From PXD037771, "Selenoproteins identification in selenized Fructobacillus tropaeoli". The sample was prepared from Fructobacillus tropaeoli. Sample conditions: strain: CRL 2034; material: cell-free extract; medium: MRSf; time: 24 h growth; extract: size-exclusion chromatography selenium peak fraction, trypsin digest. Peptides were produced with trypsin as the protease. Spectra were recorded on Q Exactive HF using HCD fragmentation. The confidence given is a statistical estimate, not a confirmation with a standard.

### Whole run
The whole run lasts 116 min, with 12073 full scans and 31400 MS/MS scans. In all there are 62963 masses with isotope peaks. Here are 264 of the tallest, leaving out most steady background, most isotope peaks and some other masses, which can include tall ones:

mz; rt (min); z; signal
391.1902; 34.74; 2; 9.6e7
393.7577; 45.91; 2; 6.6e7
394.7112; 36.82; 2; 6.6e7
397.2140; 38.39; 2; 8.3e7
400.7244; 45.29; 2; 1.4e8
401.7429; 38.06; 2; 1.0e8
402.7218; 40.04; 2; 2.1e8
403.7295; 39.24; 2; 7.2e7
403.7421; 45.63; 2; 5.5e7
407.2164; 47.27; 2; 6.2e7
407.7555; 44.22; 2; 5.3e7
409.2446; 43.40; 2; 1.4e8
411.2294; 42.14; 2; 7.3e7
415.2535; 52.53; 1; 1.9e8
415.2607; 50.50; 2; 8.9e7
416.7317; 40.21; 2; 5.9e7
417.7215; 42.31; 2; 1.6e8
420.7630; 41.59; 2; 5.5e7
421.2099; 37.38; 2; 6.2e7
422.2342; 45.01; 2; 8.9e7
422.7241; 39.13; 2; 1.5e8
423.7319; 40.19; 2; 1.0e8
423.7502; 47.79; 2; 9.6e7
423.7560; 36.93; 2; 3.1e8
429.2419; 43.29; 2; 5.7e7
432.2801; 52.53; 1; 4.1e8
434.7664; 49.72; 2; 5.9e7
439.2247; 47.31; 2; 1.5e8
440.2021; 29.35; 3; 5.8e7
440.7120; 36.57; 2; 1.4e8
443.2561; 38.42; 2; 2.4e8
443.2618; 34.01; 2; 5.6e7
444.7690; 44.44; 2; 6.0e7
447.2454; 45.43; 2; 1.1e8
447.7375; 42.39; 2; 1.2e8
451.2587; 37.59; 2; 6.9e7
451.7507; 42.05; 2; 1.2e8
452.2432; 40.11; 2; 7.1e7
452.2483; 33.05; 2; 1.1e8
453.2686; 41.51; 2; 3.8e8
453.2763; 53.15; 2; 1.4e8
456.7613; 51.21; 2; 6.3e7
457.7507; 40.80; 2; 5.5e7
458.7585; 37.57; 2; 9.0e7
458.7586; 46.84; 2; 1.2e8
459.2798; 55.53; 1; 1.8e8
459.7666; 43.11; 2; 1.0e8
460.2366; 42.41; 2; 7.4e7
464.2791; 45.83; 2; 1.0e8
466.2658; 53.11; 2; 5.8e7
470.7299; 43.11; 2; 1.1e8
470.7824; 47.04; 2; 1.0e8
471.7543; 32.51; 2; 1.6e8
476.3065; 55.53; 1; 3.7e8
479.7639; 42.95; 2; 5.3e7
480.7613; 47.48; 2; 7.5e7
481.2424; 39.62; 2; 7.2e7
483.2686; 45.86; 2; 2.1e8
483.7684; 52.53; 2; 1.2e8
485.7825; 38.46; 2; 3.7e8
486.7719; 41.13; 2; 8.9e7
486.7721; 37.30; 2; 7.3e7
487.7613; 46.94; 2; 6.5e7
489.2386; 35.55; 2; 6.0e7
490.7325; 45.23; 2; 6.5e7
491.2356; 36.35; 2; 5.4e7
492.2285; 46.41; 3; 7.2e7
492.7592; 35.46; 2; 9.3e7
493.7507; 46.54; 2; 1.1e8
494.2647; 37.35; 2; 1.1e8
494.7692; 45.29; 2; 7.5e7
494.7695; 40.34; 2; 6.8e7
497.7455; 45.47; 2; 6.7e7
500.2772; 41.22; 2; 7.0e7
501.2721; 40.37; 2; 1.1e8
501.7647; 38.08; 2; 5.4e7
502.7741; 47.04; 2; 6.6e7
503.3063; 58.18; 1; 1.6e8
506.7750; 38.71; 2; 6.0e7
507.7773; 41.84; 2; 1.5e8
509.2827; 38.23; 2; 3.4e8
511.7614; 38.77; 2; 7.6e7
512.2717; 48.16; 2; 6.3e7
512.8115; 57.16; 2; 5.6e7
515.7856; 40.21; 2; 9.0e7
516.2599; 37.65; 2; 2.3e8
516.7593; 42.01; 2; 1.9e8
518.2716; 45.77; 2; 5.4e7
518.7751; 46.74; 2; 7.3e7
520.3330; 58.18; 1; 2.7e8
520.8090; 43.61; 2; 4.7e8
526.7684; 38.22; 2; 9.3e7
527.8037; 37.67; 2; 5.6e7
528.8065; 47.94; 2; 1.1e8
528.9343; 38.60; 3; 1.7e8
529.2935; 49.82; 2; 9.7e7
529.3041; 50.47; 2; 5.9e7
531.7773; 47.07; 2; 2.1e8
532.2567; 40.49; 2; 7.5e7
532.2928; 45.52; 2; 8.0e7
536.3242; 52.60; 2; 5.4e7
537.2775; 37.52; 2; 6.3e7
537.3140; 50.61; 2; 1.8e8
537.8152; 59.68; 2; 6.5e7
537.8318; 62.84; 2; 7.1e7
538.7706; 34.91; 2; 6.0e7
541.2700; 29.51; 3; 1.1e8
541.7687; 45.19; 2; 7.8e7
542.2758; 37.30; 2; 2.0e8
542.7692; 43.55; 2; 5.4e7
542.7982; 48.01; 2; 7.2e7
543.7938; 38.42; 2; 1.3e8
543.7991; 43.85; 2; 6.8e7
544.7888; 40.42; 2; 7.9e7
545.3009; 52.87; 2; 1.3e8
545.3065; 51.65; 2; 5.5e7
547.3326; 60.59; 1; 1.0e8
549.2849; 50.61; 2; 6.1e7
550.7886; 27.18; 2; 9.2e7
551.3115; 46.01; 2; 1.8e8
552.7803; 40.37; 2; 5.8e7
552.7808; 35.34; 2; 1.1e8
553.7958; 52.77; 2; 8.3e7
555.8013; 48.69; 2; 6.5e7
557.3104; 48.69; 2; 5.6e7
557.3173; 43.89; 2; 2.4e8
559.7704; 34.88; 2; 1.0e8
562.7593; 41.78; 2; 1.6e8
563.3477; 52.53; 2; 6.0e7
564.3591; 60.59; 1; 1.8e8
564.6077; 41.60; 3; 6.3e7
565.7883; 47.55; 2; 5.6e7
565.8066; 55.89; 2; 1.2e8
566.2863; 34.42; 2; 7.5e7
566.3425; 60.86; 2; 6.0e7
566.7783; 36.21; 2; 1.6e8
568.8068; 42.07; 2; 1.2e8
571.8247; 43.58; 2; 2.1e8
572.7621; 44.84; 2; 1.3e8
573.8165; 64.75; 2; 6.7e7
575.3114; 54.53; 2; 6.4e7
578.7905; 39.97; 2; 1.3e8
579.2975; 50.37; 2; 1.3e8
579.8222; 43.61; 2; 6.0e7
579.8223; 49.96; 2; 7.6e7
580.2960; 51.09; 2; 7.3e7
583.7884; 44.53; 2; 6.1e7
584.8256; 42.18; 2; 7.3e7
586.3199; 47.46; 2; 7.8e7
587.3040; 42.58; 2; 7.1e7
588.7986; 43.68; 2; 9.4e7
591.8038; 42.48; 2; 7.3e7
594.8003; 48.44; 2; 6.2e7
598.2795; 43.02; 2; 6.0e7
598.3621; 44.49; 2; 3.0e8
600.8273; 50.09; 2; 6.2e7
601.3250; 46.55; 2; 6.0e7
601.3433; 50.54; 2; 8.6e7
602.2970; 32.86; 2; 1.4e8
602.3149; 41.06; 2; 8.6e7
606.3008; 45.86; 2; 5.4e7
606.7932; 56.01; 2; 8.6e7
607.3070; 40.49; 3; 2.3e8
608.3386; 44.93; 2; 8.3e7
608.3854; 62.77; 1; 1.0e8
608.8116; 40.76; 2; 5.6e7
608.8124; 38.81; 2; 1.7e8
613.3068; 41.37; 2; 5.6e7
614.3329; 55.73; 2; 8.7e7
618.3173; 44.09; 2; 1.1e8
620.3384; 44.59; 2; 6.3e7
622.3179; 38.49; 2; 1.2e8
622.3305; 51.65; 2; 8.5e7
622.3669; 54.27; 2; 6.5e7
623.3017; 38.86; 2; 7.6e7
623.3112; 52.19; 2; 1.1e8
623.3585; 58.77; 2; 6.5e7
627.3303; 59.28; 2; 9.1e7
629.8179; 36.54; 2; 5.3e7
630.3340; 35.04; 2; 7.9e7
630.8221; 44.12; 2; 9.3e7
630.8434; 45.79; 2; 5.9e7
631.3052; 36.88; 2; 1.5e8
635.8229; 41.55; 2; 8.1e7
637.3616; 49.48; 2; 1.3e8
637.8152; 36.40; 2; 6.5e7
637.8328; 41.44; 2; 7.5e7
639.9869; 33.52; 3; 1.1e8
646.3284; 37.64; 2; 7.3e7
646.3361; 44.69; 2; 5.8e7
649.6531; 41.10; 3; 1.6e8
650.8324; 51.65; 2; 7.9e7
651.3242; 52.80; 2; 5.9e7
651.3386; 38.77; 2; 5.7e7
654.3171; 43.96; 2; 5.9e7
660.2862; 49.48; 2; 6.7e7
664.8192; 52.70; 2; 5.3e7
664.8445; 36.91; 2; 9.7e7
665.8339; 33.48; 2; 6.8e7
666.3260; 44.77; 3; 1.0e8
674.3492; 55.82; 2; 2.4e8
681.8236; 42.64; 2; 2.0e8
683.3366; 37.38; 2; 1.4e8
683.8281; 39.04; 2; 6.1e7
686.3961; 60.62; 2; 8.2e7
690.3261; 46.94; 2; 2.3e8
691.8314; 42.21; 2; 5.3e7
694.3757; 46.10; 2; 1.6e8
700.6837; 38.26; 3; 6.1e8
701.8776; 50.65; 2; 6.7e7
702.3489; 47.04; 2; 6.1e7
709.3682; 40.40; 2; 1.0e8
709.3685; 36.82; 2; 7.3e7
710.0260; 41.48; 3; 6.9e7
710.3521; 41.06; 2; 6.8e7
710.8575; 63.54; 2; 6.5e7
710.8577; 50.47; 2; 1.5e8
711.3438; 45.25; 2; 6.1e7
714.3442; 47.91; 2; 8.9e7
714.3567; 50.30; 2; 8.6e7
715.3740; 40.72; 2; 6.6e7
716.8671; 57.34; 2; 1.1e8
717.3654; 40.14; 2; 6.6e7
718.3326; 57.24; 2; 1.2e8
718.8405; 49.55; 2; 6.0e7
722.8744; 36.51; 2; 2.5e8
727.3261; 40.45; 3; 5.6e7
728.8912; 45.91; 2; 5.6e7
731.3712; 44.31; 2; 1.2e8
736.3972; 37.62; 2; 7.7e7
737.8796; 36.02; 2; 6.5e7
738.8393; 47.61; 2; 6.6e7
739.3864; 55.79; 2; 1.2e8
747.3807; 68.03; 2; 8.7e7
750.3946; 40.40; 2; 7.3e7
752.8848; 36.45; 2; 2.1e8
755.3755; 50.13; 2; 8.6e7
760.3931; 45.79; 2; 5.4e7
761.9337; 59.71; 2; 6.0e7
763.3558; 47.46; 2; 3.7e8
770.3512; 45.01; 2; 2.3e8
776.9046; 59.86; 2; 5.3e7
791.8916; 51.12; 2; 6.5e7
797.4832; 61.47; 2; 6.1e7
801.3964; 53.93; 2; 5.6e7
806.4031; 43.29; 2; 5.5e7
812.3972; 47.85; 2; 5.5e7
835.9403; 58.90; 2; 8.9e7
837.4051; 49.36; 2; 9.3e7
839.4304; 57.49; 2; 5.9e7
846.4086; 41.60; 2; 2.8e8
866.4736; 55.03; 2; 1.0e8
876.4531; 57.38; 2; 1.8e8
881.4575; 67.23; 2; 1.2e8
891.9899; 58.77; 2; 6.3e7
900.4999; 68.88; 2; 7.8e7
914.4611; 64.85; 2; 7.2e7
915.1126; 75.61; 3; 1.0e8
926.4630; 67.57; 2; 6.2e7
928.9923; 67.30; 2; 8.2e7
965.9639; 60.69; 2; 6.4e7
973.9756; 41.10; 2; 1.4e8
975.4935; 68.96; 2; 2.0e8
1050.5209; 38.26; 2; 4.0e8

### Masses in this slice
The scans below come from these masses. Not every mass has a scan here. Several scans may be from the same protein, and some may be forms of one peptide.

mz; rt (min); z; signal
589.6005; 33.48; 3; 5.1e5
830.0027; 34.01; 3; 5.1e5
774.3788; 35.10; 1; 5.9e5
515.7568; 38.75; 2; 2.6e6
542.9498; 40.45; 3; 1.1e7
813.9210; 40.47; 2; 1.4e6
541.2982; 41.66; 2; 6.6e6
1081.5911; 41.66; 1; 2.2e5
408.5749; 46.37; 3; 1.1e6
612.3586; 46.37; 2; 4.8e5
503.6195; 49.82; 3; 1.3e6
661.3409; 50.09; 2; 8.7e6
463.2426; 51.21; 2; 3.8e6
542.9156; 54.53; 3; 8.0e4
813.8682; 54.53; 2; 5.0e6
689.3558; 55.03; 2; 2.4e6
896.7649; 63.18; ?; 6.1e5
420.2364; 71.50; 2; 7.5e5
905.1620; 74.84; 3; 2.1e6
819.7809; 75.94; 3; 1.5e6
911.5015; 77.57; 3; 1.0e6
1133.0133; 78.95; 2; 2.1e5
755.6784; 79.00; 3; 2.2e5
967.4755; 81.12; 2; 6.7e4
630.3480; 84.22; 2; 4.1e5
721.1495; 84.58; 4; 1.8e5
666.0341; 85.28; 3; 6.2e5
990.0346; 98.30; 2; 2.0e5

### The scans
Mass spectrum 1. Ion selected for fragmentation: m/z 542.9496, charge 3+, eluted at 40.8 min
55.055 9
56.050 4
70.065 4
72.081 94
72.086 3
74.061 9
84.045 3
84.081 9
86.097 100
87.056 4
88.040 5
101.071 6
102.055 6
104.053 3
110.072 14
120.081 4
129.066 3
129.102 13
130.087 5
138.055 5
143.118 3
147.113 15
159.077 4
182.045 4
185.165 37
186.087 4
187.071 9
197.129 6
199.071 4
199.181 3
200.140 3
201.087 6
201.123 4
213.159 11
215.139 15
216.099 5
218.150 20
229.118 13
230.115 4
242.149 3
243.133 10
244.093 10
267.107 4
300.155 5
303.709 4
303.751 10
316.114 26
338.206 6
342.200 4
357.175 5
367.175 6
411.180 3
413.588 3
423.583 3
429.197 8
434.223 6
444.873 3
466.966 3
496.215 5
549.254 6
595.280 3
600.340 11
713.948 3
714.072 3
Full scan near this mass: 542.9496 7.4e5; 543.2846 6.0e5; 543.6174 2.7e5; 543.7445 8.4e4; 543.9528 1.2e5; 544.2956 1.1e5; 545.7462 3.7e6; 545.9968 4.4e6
Labelled peaks:
147.113 → y1 +K
74.061 → y1++
218.150 → y2 +A
434.223 → y4 +TD
549.254 → y5 +D
213.159 → b2 +VL
129.102 → y1-H2O
130.087 → y1-NH3
200.140 → y2-H2O
201.123 → y2-NH3
185.165 → a2
159.077 → int(TG)
187.071 → int(DA)
197.129 → int(LT-H2O)
215.139 → int(LT)
229.118 → int(EV)
230.115 → int(TQ)
267.107 → int(HE)
367.175 → int(TQH)
496.215 → int(TQHE)
72.081 → immonium V
84.045 → immonium E-H2O
84.081 → immonium K-NH3
86.097 → immonium L/I
88.040 → immonium D
101.071 → immonium Q
102.055 → immonium E
110.072 → immonium H
Match: VLTQHEVTGIDTDAK
Estimated confidence: 90%

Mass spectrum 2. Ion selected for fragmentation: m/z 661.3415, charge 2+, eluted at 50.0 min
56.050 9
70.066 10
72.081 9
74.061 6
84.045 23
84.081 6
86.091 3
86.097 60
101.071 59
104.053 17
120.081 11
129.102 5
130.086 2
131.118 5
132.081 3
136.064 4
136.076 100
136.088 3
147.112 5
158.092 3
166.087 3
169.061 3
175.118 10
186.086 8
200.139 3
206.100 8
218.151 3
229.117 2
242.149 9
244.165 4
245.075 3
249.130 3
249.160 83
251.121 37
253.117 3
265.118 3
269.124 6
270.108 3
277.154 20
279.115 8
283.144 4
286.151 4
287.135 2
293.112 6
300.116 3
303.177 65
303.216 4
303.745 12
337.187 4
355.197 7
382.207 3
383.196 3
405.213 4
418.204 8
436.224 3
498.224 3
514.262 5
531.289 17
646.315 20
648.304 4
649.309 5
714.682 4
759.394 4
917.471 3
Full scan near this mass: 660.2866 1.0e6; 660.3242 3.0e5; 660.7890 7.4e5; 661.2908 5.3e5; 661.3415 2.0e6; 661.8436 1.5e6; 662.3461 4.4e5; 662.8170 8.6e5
Labelled peaks:
175.118 → y1 +R
303.177 → y2 +Q
418.204 → y3 +D
531.289 → y4 +L
646.315 → y5 +D
759.394 → y6 +I
917.471 → y8 +GT
277.154 → b2 +YL
405.213 → b3 +Q
158.092 → y1-NH3
286.151 → y2-NH3
514.262 → y4-NH3
249.160 → a2
186.086 → int(QG)
229.117 → int(ID)
242.149 → int(LQ)
269.124 → int(QGT-H2O)
287.135 → int(QGT)
74.061 → immonium T
84.045 → immonium Q-NH3
86.097 → immonium L/I
101.071 → immonium Q
136.076 → immonium Y
Match: YLQGTIDLDQR
Estimated confidence: 99%

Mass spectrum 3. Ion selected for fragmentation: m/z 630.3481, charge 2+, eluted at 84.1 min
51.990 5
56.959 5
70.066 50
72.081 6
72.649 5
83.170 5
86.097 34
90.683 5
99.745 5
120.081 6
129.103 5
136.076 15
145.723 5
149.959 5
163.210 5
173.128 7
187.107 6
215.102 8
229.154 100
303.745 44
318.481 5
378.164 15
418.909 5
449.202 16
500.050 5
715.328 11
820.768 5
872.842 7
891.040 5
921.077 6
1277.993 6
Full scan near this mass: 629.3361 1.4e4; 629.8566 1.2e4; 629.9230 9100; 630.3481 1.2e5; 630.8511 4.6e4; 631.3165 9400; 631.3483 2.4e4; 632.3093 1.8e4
Labelled peaks:
229.154 → y2 +PL
215.102 → b2 +DV
378.164 → b3 +Y
449.202 → b4 +A
187.107 → a2
70.066 → immonium P
72.081 → immonium V
86.097 → immonium L/I
136.076 → immonium Y
Match: DVYAIGDAILPL
Estimated confidence: 65%
Competing matches: other (prob. 35%)

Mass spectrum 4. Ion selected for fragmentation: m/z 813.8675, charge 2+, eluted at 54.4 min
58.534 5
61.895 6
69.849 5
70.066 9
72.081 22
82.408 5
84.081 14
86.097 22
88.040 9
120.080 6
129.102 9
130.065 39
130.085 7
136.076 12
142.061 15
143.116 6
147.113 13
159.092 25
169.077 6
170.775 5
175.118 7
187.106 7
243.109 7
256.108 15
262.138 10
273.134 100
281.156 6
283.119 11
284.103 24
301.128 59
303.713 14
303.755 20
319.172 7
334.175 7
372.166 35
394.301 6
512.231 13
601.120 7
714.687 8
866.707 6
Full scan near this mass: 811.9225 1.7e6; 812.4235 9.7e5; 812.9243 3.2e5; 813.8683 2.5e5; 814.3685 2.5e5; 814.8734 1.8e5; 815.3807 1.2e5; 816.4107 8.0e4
Labelled peaks:
147.113 → y1 +K
262.138 → y2 +D
512.231 → y4 +SY
301.128 → b2 +NW
372.166 → b3 +A
129.102 → y1-H2O
130.085 → y1-NH3
283.119 → b2-H2O
284.103 → b2-NH3
273.134 → a2
72.081 → immonium V
84.081 → immonium K-NH3
86.097 → immonium L/I
88.040 → immonium D
136.076 → immonium Y
159.092 → immonium W
Match: NWATGEVLEDSYDK
Estimated confidence: 90%

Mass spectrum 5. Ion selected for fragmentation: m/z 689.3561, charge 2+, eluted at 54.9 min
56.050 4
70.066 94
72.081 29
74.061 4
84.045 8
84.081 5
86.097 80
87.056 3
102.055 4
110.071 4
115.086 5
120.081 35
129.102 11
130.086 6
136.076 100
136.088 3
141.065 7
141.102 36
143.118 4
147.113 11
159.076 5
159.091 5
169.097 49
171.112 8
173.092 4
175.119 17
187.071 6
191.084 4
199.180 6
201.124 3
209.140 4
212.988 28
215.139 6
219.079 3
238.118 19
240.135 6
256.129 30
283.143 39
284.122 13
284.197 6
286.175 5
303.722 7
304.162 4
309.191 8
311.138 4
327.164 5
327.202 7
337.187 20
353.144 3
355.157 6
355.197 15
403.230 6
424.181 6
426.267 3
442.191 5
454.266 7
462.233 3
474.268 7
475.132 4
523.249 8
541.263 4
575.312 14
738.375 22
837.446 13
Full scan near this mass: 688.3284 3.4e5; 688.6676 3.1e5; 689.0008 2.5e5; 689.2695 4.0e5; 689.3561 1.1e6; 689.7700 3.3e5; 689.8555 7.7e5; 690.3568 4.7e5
Labelled peaks:
175.119 → y1 +R
304.162 → y2 +E
403.230 → y3 +V
474.268 → y4 +A
575.312 → y5 +T
738.375 → y6 +Y
837.446 → y7 +V
187.071 → b2 +AD
284.122 → b3 +P
355.157 → b4 +A
442.191 → b5 +S
541.263 → b6 +V
424.181 → b5-H2O
523.249 → b6-H2O
159.076 → a2
256.129 → a3
327.164 → a4
141.102 → int(PA-CO)
143.118 → int(AV-CO)
169.097 → int(PA)
171.112 → int(AV)
173.092 → int(TA)
286.175 → int(SVV)
355.197 → int(PASV)
454.266 → int(PASVV)
70.066 → immonium P
72.081 → immonium V
74.061 → immonium T
84.045 → immonium E-H2O
102.055 → immonium E
136.076 → immonium Y
Match: ADPASVVYTAVER
Estimated confidence: 99%

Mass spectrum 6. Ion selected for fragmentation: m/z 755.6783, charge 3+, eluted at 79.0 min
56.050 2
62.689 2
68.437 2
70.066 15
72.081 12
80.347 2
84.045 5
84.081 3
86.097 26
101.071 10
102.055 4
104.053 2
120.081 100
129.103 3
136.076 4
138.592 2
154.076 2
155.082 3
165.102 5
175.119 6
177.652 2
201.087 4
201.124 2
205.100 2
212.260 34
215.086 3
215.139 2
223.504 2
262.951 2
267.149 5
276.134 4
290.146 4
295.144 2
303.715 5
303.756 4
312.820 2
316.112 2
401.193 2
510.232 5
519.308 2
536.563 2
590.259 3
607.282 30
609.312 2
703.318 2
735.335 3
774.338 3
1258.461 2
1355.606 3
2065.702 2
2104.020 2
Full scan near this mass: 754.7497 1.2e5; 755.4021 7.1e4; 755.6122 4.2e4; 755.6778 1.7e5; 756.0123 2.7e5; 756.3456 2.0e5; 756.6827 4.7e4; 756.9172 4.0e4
Labelled peaks:
175.119 → y1 +R
290.146 → y2 +D
510.232 → y4 +GY
607.282 → y5 +P
735.335 → y6 +Q
590.259 → b5
295.144 → y5-H2O++
215.086 → b2-H2O
205.100 → a2
155.082 → int(PG)
201.087 → int(AE)
215.139 → int(TL)
276.134 → int(FQ)
316.112 → int(EAD)
70.066 → immonium P
84.045 → immonium E-H2O
86.097 → immonium L/I
101.071 → immonium Q
102.055 → immonium E
104.053 → immonium M
120.081 → immonium F
136.076 → immonium Y
Match: MTLEDLAEADFFFQPGYDR
Estimated confidence: 90%

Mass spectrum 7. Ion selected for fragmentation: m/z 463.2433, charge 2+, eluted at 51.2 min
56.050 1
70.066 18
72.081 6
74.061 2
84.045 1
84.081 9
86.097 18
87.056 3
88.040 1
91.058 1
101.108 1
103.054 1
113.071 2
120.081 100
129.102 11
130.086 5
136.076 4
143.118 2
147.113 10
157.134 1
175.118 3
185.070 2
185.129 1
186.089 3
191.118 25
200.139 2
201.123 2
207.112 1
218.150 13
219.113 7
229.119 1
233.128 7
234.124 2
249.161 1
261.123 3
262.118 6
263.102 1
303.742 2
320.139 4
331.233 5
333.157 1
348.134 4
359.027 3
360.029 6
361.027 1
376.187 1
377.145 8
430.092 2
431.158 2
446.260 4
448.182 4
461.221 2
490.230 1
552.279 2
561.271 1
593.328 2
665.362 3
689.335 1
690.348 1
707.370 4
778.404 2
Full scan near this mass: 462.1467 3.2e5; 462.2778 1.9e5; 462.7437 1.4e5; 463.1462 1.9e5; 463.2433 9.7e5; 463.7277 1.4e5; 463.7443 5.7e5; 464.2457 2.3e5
Labelled peaks:
147.113 → y1 +K
218.150 → y2 +A
331.233 → y3 +I
446.260 → y4 +D
593.328 → y5 +F
707.370 → y6 +N
778.404 → y7 +A
219.113 → b2 +FA
333.157 → b3 +N
129.102 → y1-H2O
130.086 → y1-NH3
200.139 → y2-H2O
201.123 → y2-NH3
690.348 → y6-NH3
191.118 → a2
157.134 → int(IA-CO)
185.129 → int(IA)
186.089 → int(AN)
229.119 → int(DI)
234.124 → int(NF-CO)
262.118 → int(NF)
263.102 → int(FD)
376.187 → int(FDI)
377.145 → int(NFD)
448.182 → int(ANFD)
490.230 → int(NFDI)
84.081 → immonium K-NH3
86.097 → immonium L/I
87.056 → immonium N
88.040 → immonium D
101.108 → immonium K
120.081 → immonium F
Match: FANFDIAK
Estimated confidence: 99%

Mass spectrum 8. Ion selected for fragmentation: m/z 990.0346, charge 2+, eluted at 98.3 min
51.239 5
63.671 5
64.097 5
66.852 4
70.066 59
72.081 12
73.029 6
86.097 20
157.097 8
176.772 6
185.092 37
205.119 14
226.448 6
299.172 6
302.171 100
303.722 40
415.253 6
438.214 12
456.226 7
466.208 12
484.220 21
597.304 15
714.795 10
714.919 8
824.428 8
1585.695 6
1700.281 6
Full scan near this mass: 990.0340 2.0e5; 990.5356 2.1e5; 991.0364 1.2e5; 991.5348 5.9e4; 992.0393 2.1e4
Labelled peaks:
205.119 → y2 +SV
302.171 → y3 +P
415.253 → y4 +I
484.220 → b4
597.304 → b5 +L
824.428 → b7 +NL
466.208 → b4-H2O
456.226 → a4
157.097 → int(PS-CO)
185.092 → int(PS)
299.172 → int(NLA)
70.066 → immonium P
72.081 → immonium V
86.097 → immonium L/I
Match: (-17.03)-QWSVLNLAAQTALGQIPSV
Estimated confidence: 90%

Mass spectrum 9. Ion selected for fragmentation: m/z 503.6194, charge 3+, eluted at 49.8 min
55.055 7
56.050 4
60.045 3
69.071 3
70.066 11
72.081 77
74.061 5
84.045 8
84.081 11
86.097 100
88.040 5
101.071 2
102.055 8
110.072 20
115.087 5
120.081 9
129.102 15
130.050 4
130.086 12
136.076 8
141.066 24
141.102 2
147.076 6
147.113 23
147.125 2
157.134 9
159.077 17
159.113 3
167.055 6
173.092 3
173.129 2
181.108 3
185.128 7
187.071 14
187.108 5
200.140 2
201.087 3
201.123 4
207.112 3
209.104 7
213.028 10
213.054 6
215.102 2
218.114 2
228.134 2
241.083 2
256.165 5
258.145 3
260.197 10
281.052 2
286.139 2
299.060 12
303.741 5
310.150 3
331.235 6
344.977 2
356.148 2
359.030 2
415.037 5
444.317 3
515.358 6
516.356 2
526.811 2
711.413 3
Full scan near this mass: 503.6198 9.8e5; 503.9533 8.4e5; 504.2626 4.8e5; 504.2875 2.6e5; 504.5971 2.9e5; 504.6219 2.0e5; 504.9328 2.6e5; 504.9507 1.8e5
Labelled peaks:
147.113 → y1 +K
74.061 → y1++
260.197 → y2 +I
331.235 → y3 +A
444.317 → y4 +L
515.358 → y5 +A
187.071 → b2 +AD
286.139 → b3 +V
129.102 → y1-H2O
130.086 → y1-NH3
159.077 → a2
258.145 → a3
157.134 → int(IA-CO)
173.092 → int(TA)
173.129 → int(VT-CO)
181.108 → int(AH-CO)
185.128 → int(IA)
187.108 → int(DV-CO)
201.123 → int(VT)
209.104 → int(AH)
215.102 → int(DV)
256.165 → int(ALA)
310.150 → int(TAH)
72.081 → immonium V
84.081 → immonium K-NH3
86.097 → immonium L/I
88.040 → immonium D
110.072 → immonium H
Match: ADVTAHANTIALAIK
Estimated confidence: 99%

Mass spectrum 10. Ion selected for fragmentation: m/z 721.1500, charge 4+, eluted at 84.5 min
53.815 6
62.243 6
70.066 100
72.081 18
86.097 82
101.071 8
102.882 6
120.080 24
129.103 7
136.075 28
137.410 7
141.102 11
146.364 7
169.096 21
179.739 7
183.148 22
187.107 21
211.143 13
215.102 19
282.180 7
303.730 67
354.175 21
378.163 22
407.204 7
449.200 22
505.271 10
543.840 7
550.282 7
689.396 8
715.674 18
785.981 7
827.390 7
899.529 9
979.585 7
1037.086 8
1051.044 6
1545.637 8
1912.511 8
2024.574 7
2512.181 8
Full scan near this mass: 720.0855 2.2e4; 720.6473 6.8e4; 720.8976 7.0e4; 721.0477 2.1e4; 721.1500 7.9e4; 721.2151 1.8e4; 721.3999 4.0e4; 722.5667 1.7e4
Labelled peaks:
505.271 → y5
689.396 → y7 +AL
899.529 → y9 +PI
215.102 → b2 +DV
378.163 → b3 +Y
449.200 → b4 +A
187.107 → a2
141.102 → int(AP-CO)
169.096 → int(AP)
183.148 → int(LP-CO)
211.143 → int(LP)
282.180 → int(API)
354.175 → int(PAGQ)
70.066 → immonium P
72.081 → immonium V
86.097 → immonium L/I
101.071 → immonium Q
120.080 → immonium F
136.075 → immonium Y
Match: DVYAIGDAILPLFAPAGQPAPIALASTAR selected as M+2
Estimated confidence: 60%
Competing matches: other (prob. 40%)

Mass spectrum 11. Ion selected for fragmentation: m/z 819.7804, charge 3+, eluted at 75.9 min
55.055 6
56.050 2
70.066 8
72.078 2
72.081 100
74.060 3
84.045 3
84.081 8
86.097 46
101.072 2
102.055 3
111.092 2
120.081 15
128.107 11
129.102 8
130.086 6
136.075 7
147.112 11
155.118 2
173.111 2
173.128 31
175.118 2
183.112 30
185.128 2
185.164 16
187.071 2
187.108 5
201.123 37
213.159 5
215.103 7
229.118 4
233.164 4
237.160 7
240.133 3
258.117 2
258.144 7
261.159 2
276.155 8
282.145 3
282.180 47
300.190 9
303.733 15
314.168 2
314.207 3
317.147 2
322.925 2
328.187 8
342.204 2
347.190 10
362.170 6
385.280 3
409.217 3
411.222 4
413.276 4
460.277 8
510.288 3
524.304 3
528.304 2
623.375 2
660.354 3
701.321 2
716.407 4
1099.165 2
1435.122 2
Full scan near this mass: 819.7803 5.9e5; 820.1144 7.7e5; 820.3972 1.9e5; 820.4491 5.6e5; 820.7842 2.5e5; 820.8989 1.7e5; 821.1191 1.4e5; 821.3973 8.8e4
Labelled peaks:
147.112 → y1 +K
74.060 → y1++
276.155 → y2 +E
347.190 → y3 +A
460.277 → y4 +L
660.354 → y6 +AE
201.123 → b2 +VT
300.190 → b3 +V
413.276 → b4 +I
528.304 → b5 +D
129.102 → y1-H2O
130.086 → y1-NH3
258.144 → y2-H2O
183.112 → b2-H2O
282.180 → b3-H2O
510.288 → b5-H2O
623.375 → b6-H2O
173.128 → a2
385.280 → a4
185.128 → int(LA)
185.164 → int(VI-CO)
187.071 → int(DA)
213.159 → int(VI)
229.118 → int(ID)
314.168 → int(AEL)
314.207 → int(TVI)
328.187 → int(VID)
342.204 → int(IDL)
70.066 → immonium P
72.081 → immonium V
84.045 → immonium E-H2O
84.081 → immonium K-NH3
86.097 → immonium L/I
102.055 → immonium E
136.075 → immonium Y
Match: VTVIDLIDRPLGNYLDAELAEK
Estimated confidence: 90%

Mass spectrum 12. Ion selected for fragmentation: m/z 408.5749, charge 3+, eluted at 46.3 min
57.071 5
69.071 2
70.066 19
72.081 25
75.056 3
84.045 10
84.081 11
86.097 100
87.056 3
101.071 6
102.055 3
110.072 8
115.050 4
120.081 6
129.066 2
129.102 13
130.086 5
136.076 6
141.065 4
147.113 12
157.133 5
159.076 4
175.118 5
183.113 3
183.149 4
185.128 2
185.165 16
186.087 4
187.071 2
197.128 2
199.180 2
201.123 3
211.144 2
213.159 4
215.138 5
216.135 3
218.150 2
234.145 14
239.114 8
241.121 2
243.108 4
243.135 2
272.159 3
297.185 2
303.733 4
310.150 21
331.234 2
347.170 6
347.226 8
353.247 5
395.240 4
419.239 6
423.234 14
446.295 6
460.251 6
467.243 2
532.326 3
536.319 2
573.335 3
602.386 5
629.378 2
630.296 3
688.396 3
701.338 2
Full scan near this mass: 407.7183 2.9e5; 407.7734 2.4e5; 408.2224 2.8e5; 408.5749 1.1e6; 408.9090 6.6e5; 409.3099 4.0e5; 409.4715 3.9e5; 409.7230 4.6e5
Labelled peaks:
147.113 → y1 +K
234.145 → y2 +S
347.226 → y3 +L
446.295 → y4 +V
688.396 → y7 +GGQ
239.114 → b2 +TH
310.150 → b3 +A
423.234 → b4 +I
536.319 → b5 +L
129.102 → y1-H2O
130.086 → y1-NH3
216.135 → y2-H2O
215.138 → y4-NH3++
395.240 → a4
87.056 → int(GG-CO)
115.050 → int(GG)
157.133 → int(AI-CO)
183.113 → int(LS-H2O)
185.128 → int(AI)
185.165 → int(VL-CO)
186.087 → int(GQ)
201.123 → int(LS)
213.159 → int(VL)
243.108 → int(GGQ)
72.081 → immonium V
84.045 → immonium Q-NH3
84.081 → immonium K-NH3
86.097 → immonium L/I
101.071 → immonium Q
110.072 → immonium H
Match: THAILGGQVLSK
Estimated confidence: 99%

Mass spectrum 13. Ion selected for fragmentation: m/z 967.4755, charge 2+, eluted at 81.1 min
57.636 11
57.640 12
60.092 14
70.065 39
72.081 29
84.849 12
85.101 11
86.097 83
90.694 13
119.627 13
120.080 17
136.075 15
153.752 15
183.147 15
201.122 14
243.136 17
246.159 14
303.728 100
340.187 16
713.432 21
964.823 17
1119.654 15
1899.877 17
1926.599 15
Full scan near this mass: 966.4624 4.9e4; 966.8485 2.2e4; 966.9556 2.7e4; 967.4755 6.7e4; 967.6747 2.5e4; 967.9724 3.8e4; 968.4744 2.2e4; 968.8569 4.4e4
Labelled peaks: none
Match: unassigned

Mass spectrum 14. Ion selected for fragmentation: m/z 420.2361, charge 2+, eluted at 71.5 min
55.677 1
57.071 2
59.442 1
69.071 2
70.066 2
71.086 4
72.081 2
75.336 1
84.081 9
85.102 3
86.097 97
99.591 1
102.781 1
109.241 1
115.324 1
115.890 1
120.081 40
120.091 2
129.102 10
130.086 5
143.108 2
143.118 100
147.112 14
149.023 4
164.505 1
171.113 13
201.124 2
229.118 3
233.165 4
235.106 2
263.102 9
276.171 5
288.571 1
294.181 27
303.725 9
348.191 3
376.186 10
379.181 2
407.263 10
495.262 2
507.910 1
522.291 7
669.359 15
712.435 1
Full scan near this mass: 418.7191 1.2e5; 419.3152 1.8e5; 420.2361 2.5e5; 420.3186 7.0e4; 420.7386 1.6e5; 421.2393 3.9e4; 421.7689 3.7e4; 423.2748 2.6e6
Labelled peaks:
147.112 → y1 +K
294.181 → y2 +F
407.263 → y3 +I
522.291 → y4 +D
669.359 → y5 +F
171.113 → b2 +GL
129.102 → y1-H2O
130.086 → y1-NH3
276.171 → y2-H2O
143.118 → a2
201.124 → int(DI-CO)
229.118 → int(DI)
235.106 → int(FD-CO)
263.102 → int(FD)
376.186 → int(LFD)
84.081 → immonium K-NH3
86.097 → immonium L/I
120.081 → immonium F
Match: GLFDIFK
Estimated confidence: 99%

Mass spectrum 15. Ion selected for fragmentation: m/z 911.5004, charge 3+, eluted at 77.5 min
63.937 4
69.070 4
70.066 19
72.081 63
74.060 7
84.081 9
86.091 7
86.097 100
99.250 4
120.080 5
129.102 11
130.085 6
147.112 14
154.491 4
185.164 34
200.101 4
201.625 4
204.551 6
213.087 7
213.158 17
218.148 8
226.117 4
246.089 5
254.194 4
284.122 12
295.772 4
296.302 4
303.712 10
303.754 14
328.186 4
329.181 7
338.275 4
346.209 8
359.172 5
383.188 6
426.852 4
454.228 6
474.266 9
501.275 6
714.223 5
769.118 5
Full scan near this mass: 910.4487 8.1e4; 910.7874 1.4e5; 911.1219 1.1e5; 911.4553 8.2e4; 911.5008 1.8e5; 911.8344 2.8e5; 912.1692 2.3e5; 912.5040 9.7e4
Labelled peaks:
147.112 → y1 +K
74.060 → y1++
218.148 → y2 +A
346.209 → y3 +Q
474.266 → y4 +Q
213.158 → b2 +VL
129.102 → y1-H2O
130.085 → y1-NH3
329.181 → y3-NH3
185.164 → a2
200.101 → int(QA)
213.087 → int(PD)
226.117 → int(PQ)
284.122 → int(PDA)
328.186 → int(VLD)
454.228 → int(PQEV)
70.066 → immonium P
72.081 → immonium V
84.081 → immonium K-NH3
86.097 → immonium L/I
Match: VLPDAPQEVLLVLDATTGQNALQQAK
Estimated confidence: 60%
Competing matches: other (prob. 40%)

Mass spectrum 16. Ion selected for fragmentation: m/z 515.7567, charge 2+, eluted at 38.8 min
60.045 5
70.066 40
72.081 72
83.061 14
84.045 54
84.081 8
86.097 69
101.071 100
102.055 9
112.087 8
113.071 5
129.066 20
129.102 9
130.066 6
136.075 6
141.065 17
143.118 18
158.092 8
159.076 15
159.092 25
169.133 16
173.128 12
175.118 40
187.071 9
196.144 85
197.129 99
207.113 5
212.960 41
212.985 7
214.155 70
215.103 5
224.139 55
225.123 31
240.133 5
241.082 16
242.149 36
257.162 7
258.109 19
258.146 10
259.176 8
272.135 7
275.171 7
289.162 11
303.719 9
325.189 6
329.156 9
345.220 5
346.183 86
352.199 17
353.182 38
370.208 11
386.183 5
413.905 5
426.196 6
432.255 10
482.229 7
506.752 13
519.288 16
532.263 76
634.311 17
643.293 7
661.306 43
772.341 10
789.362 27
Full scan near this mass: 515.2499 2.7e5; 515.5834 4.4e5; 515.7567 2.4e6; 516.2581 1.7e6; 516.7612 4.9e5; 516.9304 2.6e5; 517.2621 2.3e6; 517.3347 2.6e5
Labelled peaks:
175.118 → y1 +R
289.162 → y2 +N
346.183 → y3 +G
532.263 → y4 +W
661.306 → y5 +E
789.362 → y6 +Q
242.149 → b2 +QL
370.208 → b3 +Q
158.092 → y1-NH3
272.135 → y2-NH3
329.156 → y3-NH3
643.293 → y5-H2O
772.341 → y6-NH3
386.183 → y6-H2O++
224.139 → b2-H2O
225.123 → b2-NH3
352.199 → b3-H2O
353.182 → b3-NH3
482.229 → b4-NH3
101.071 → a1
214.155 → a2
506.752 → p-H2O++
258.109 → int(QE)
84.045 → immonium E-H2O
86.097 → immonium L/I
102.055 → immonium E
112.087 → immonium R-NH3
159.092 → immonium W
Match: QLQEWGNR
Estimated confidence: 99%

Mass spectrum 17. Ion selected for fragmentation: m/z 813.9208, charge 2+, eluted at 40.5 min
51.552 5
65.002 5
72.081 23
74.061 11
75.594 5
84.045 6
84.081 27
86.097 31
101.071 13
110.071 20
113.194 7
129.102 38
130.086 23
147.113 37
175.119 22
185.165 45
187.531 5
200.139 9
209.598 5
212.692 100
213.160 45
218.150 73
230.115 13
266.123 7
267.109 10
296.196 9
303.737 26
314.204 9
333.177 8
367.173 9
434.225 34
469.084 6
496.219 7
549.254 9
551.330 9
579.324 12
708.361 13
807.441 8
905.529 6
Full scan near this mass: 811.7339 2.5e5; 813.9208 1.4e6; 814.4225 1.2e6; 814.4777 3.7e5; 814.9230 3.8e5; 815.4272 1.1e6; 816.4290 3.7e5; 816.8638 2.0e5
Same neutral mass as scan 1, in a different charge state and at about the same time. The peaks in common include scan 1's b2, y1, y2, y4 and y5.
Labelled peaks:
147.113 → y1 +K
218.150 → y2 +A
333.177 → y3 +D
434.225 → y4 +T
549.254 → y5 +D
213.160 → b2 +VL
314.204 → b3 +T
579.324 → b5 +QH
708.361 → b6 +E
807.441 → b7 +V
129.102 → y1-H2O
130.086 → y1-NH3
200.139 → y2-H2O
296.196 → b3-H2O
185.165 → a2
551.330 → a5
230.115 → int(TQ)
266.123 → int(QH)
267.109 → int(HE)
367.173 → int(TQH)
496.219 → int(TQHE)
72.081 → immonium V
74.061 → immonium T
84.045 → immonium E-H2O
84.081 → immonium K-NH3
86.097 → immonium L/I
101.071 → immonium Q
110.071 → immonium H
Match: VLTQHEVTGIDTDAK
Estimated confidence: 99%

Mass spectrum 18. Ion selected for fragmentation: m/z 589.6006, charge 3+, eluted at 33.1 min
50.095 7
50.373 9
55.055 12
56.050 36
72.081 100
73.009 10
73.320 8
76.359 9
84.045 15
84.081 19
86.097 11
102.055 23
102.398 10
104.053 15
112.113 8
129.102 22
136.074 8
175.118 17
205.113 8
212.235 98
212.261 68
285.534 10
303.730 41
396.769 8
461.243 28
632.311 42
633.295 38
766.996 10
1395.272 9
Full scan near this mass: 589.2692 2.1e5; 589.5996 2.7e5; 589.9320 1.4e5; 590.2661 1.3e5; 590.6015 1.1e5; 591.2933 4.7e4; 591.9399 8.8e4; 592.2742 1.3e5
Labelled peaks: none
Match: not identified

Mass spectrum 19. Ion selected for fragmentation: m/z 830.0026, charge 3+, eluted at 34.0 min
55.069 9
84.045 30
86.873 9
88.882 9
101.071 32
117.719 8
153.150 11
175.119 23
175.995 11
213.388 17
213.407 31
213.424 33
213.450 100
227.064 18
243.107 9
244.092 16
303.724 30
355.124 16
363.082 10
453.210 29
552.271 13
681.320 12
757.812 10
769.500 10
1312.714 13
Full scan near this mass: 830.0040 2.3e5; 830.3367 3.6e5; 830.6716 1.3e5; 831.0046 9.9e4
Labelled peaks:
175.119 → y1 +R
453.210 → y3 +YD
552.271 → y4 +V
681.320 → y5 +E
227.064 → b2 +(-17.03)-QD
355.124 → b3 +Q
84.045 → a1
101.071 → immonium Q
Match: (-17.03)-QDQNEDQHQDEQSNQEVYDR
Estimated confidence: 90%

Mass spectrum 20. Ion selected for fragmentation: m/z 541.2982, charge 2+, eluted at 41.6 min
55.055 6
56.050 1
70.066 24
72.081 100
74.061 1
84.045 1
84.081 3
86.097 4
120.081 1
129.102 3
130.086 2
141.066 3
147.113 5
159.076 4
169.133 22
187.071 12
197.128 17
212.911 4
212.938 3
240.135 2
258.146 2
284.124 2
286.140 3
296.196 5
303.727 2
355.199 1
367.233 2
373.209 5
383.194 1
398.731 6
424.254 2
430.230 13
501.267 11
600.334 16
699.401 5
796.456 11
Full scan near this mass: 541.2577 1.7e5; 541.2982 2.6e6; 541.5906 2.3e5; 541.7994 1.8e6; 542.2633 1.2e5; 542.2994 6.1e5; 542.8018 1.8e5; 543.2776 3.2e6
Labelled peaks:
147.113 → y1 +K
373.209 → y3 +PE
430.230 → y4 +G
501.267 → y5 +A
600.334 → y6 +V
699.401 → y7 +V
796.456 → y8 +P
398.731 → y8++
187.071 → b2 +AD
286.140 → b3 +V
383.194 → b4 +P
129.102 → y1-H2O
130.086 → y1-NH3
355.199 → y3-H2O
159.076 → a2
258.146 → a3
169.133 → int(VP-CO)
197.128 → int(VP)
284.124 → int(GPE)
296.196 → int(VPV)
367.233 → int(PVVA)
424.254 → int(PVVAG)
70.066 → immonium P
72.081 → immonium V
84.045 → immonium E-H2O
84.081 → immonium K-NH3
Match: ADVPVVAGPEK
Estimated confidence: 99%

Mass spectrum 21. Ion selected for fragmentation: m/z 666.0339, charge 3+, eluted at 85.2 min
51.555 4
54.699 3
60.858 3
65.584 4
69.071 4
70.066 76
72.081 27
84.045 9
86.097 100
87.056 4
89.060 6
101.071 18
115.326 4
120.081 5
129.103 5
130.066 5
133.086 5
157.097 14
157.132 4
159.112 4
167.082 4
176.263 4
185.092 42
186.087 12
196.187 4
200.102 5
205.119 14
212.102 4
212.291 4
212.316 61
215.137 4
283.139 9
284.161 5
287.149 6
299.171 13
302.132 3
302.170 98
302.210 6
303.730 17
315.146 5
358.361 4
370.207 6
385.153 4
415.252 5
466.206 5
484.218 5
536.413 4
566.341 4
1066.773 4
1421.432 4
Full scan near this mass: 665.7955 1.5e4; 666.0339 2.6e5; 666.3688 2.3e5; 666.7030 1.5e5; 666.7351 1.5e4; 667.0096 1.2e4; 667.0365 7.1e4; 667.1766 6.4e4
Relative to scan 8, the neutral mass is about 17.03 Da heavier. Shared peaks include that scan's y2, y3 and y4.
Labelled peaks:
205.119 → y2 +SV
302.170 → y3 +P
415.252 → y4 +I
315.146 → b2 +QW
284.161 → y3-H2O
385.153 → b3-NH3
484.218 → b4-NH3
101.071 → a1
287.149 → a2
157.097 → int(PS-CO)
167.082 → int(PS-H2O)
185.092 → int(PS)
186.087 → int(GQ)
200.102 → int(AQ)
299.171 → int(NLA)
370.207 → int(NLAA)
70.066 → immonium P
72.081 → immonium V
84.045 → immonium Q-NH3
86.097 → immonium L/I
87.056 → immonium N
Match: QWSVLNLAAQTALGQIPSV
Estimated confidence: 60%
Competing matches: other (prob. 40%)

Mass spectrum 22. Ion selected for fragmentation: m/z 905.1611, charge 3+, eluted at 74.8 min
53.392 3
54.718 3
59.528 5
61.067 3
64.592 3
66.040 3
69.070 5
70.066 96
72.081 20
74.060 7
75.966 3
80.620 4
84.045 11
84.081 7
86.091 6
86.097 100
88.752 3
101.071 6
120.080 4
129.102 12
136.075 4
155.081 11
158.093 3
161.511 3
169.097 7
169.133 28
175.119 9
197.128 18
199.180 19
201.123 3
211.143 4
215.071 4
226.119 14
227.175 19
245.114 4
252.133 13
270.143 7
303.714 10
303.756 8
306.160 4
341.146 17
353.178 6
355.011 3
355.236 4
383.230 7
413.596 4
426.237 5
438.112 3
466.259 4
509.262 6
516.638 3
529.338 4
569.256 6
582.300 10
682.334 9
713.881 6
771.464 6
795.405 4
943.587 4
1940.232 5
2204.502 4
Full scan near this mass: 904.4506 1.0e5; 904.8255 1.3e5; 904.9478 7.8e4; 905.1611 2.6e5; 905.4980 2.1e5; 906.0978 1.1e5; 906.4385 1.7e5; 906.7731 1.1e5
Labelled peaks:
175.119 → y1 +R
306.160 → y2 +M
582.300 → y4 +YL
795.405 → y6 +NV
682.334 → y12++
227.175 → b2 +LI
771.464 → b8
158.093 → y1-NH3
199.180 → a2
155.081 → int(PG)
169.097 → int(PA)
169.133 → int(PV-CO)
197.128 → int(PV)
201.123 → int(LS)
211.143 → int(IP)
226.119 → int(PGA)
252.133 → int(TPA-H2O)
270.143 → int(TPA)
341.146 → int(PGAD)
383.230 → int(PATI)
569.256 → int(PGADLD)
70.066 → immonium P
72.081 → immonium V
74.060 → immonium T
86.097 → immonium L/I
136.075 → immonium Y
Match: LILSSGVTPATIPVPGADLDNVYLMR selected as M+1
Estimated confidence: 50%
Competing matches: other (prob. 50%)

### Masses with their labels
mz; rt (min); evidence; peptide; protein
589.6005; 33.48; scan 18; unknown; -
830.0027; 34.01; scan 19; (-17.03)-QDQNEDQHQDEQSNQEVYDR; ftsY
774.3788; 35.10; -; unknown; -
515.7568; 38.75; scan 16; QLQEWGNR; ftsY
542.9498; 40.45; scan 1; VLTQHEVTGIDTDAK; Or a related oxidoreductase (FadH2) (A0ABM9MZJ6)
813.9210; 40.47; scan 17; VLTQHEVTGIDTDAK; Or a related oxidoreductase (FadH2) (A0ABM9MZJ6)
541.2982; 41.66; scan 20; ADVPVVAGPEK; ftsY
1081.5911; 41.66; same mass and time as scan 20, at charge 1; ADVPVVAGPEK; ftsY
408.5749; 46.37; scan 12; THAILGGQVLSK; Or a related oxidoreductase (FadH2) (A0ABM9MZJ6)
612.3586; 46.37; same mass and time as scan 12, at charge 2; THAILGGQVLSK; Or a related oxidoreductase (FadH2) (A0ABM9MZJ6)
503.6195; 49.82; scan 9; ADVTAHANTIALAIK; Or a related oxidoreductase (FadH2) (A0ABM9MZJ6)
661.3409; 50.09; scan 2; YLQGTIDLDQR; Or a related oxidoreductase (FadH2) (A0ABM9MZJ6)
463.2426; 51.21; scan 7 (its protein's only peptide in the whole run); FANFDIAK; Riboflavin transporter (A0ABN9YIG0) (rests on one peptide)
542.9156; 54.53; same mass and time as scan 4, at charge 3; NWATGEVLEDSYDK; Or a related oxidoreductase (FadH2) (A0ABM9MZJ6)
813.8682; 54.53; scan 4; NWATGEVLEDSYDK; Or a related oxidoreductase (FadH2) (A0ABM9MZJ6)
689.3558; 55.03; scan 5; ADPASVVYTAVER; ftsY
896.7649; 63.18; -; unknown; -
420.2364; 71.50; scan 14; GLFDIFK; ftsY
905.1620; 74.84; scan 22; LILSSGVTPATIPVPGADLDNVYLMR selected as M+1 (uncertain); Or a related oxidoreductase (FadH2) (A0ABM9MZJ6), if the peptide is right
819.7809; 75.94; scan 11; VTVIDLIDRPLGNYLDAELAEK; Or a related oxidoreductase (FadH2) (A0ABM9MZJ6)
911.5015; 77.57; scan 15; VLPDAPQEVLLVLDATTGQNALQQAK (uncertain); ftsY, if the peptide is right
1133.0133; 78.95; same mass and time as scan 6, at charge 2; MTLEDLAEADFFFQPGYDR; Or a related oxidoreductase (FadH2) (A0ABM9MZJ6)
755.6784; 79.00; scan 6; MTLEDLAEADFFFQPGYDR; Or a related oxidoreductase (FadH2) (A0ABM9MZJ6)
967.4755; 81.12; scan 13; unknown; -
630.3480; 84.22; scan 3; DVYAIGDAILPL (uncertain); Or a related oxidoreductase (FadH2) (A0ABM9MZJ6), if the peptide is right
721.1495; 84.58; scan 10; DVYAIGDAILPLFAPAGQPAPIALASTAR selected as M+2 (uncertain); Or a related oxidoreductase (FadH2) (A0ABM9MZJ6), if the peptide is right
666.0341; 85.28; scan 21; QWSVLNLAAQTALGQIPSV (uncertain); Or a related oxidoreductase (FadH2) (A0ABM9MZJ6), if the peptide is right
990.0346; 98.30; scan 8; (-17.03)-QWSVLNLAAQTALGQIPSV; Or a related oxidoreductase (FadH2) (A0ABM9MZJ6)

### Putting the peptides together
- Scans 1, 2, 4, 6, 8, 9, 11, 12 and 17: 8 peptides of Or a related oxidoreductase (FadH2) (R53137_KAKDMLNK_01326, A0ABM9MZJ6). These scans cover residues 73-87, 93-106, 175-196, 251-261, 387-413 and 416-453 of its 453 residues. Scans 3, 10, 21 and 22 may belong here too.
- Scans 5, 14, 16, 19 and 20: 5 peptides of Signal recognition particle receptor FtsY (ftsY, A0A3F3HDJ5). These scans cover residues 2-8, 120-139 and 283-314 of its 441 residues. Scan 15 may belong here too.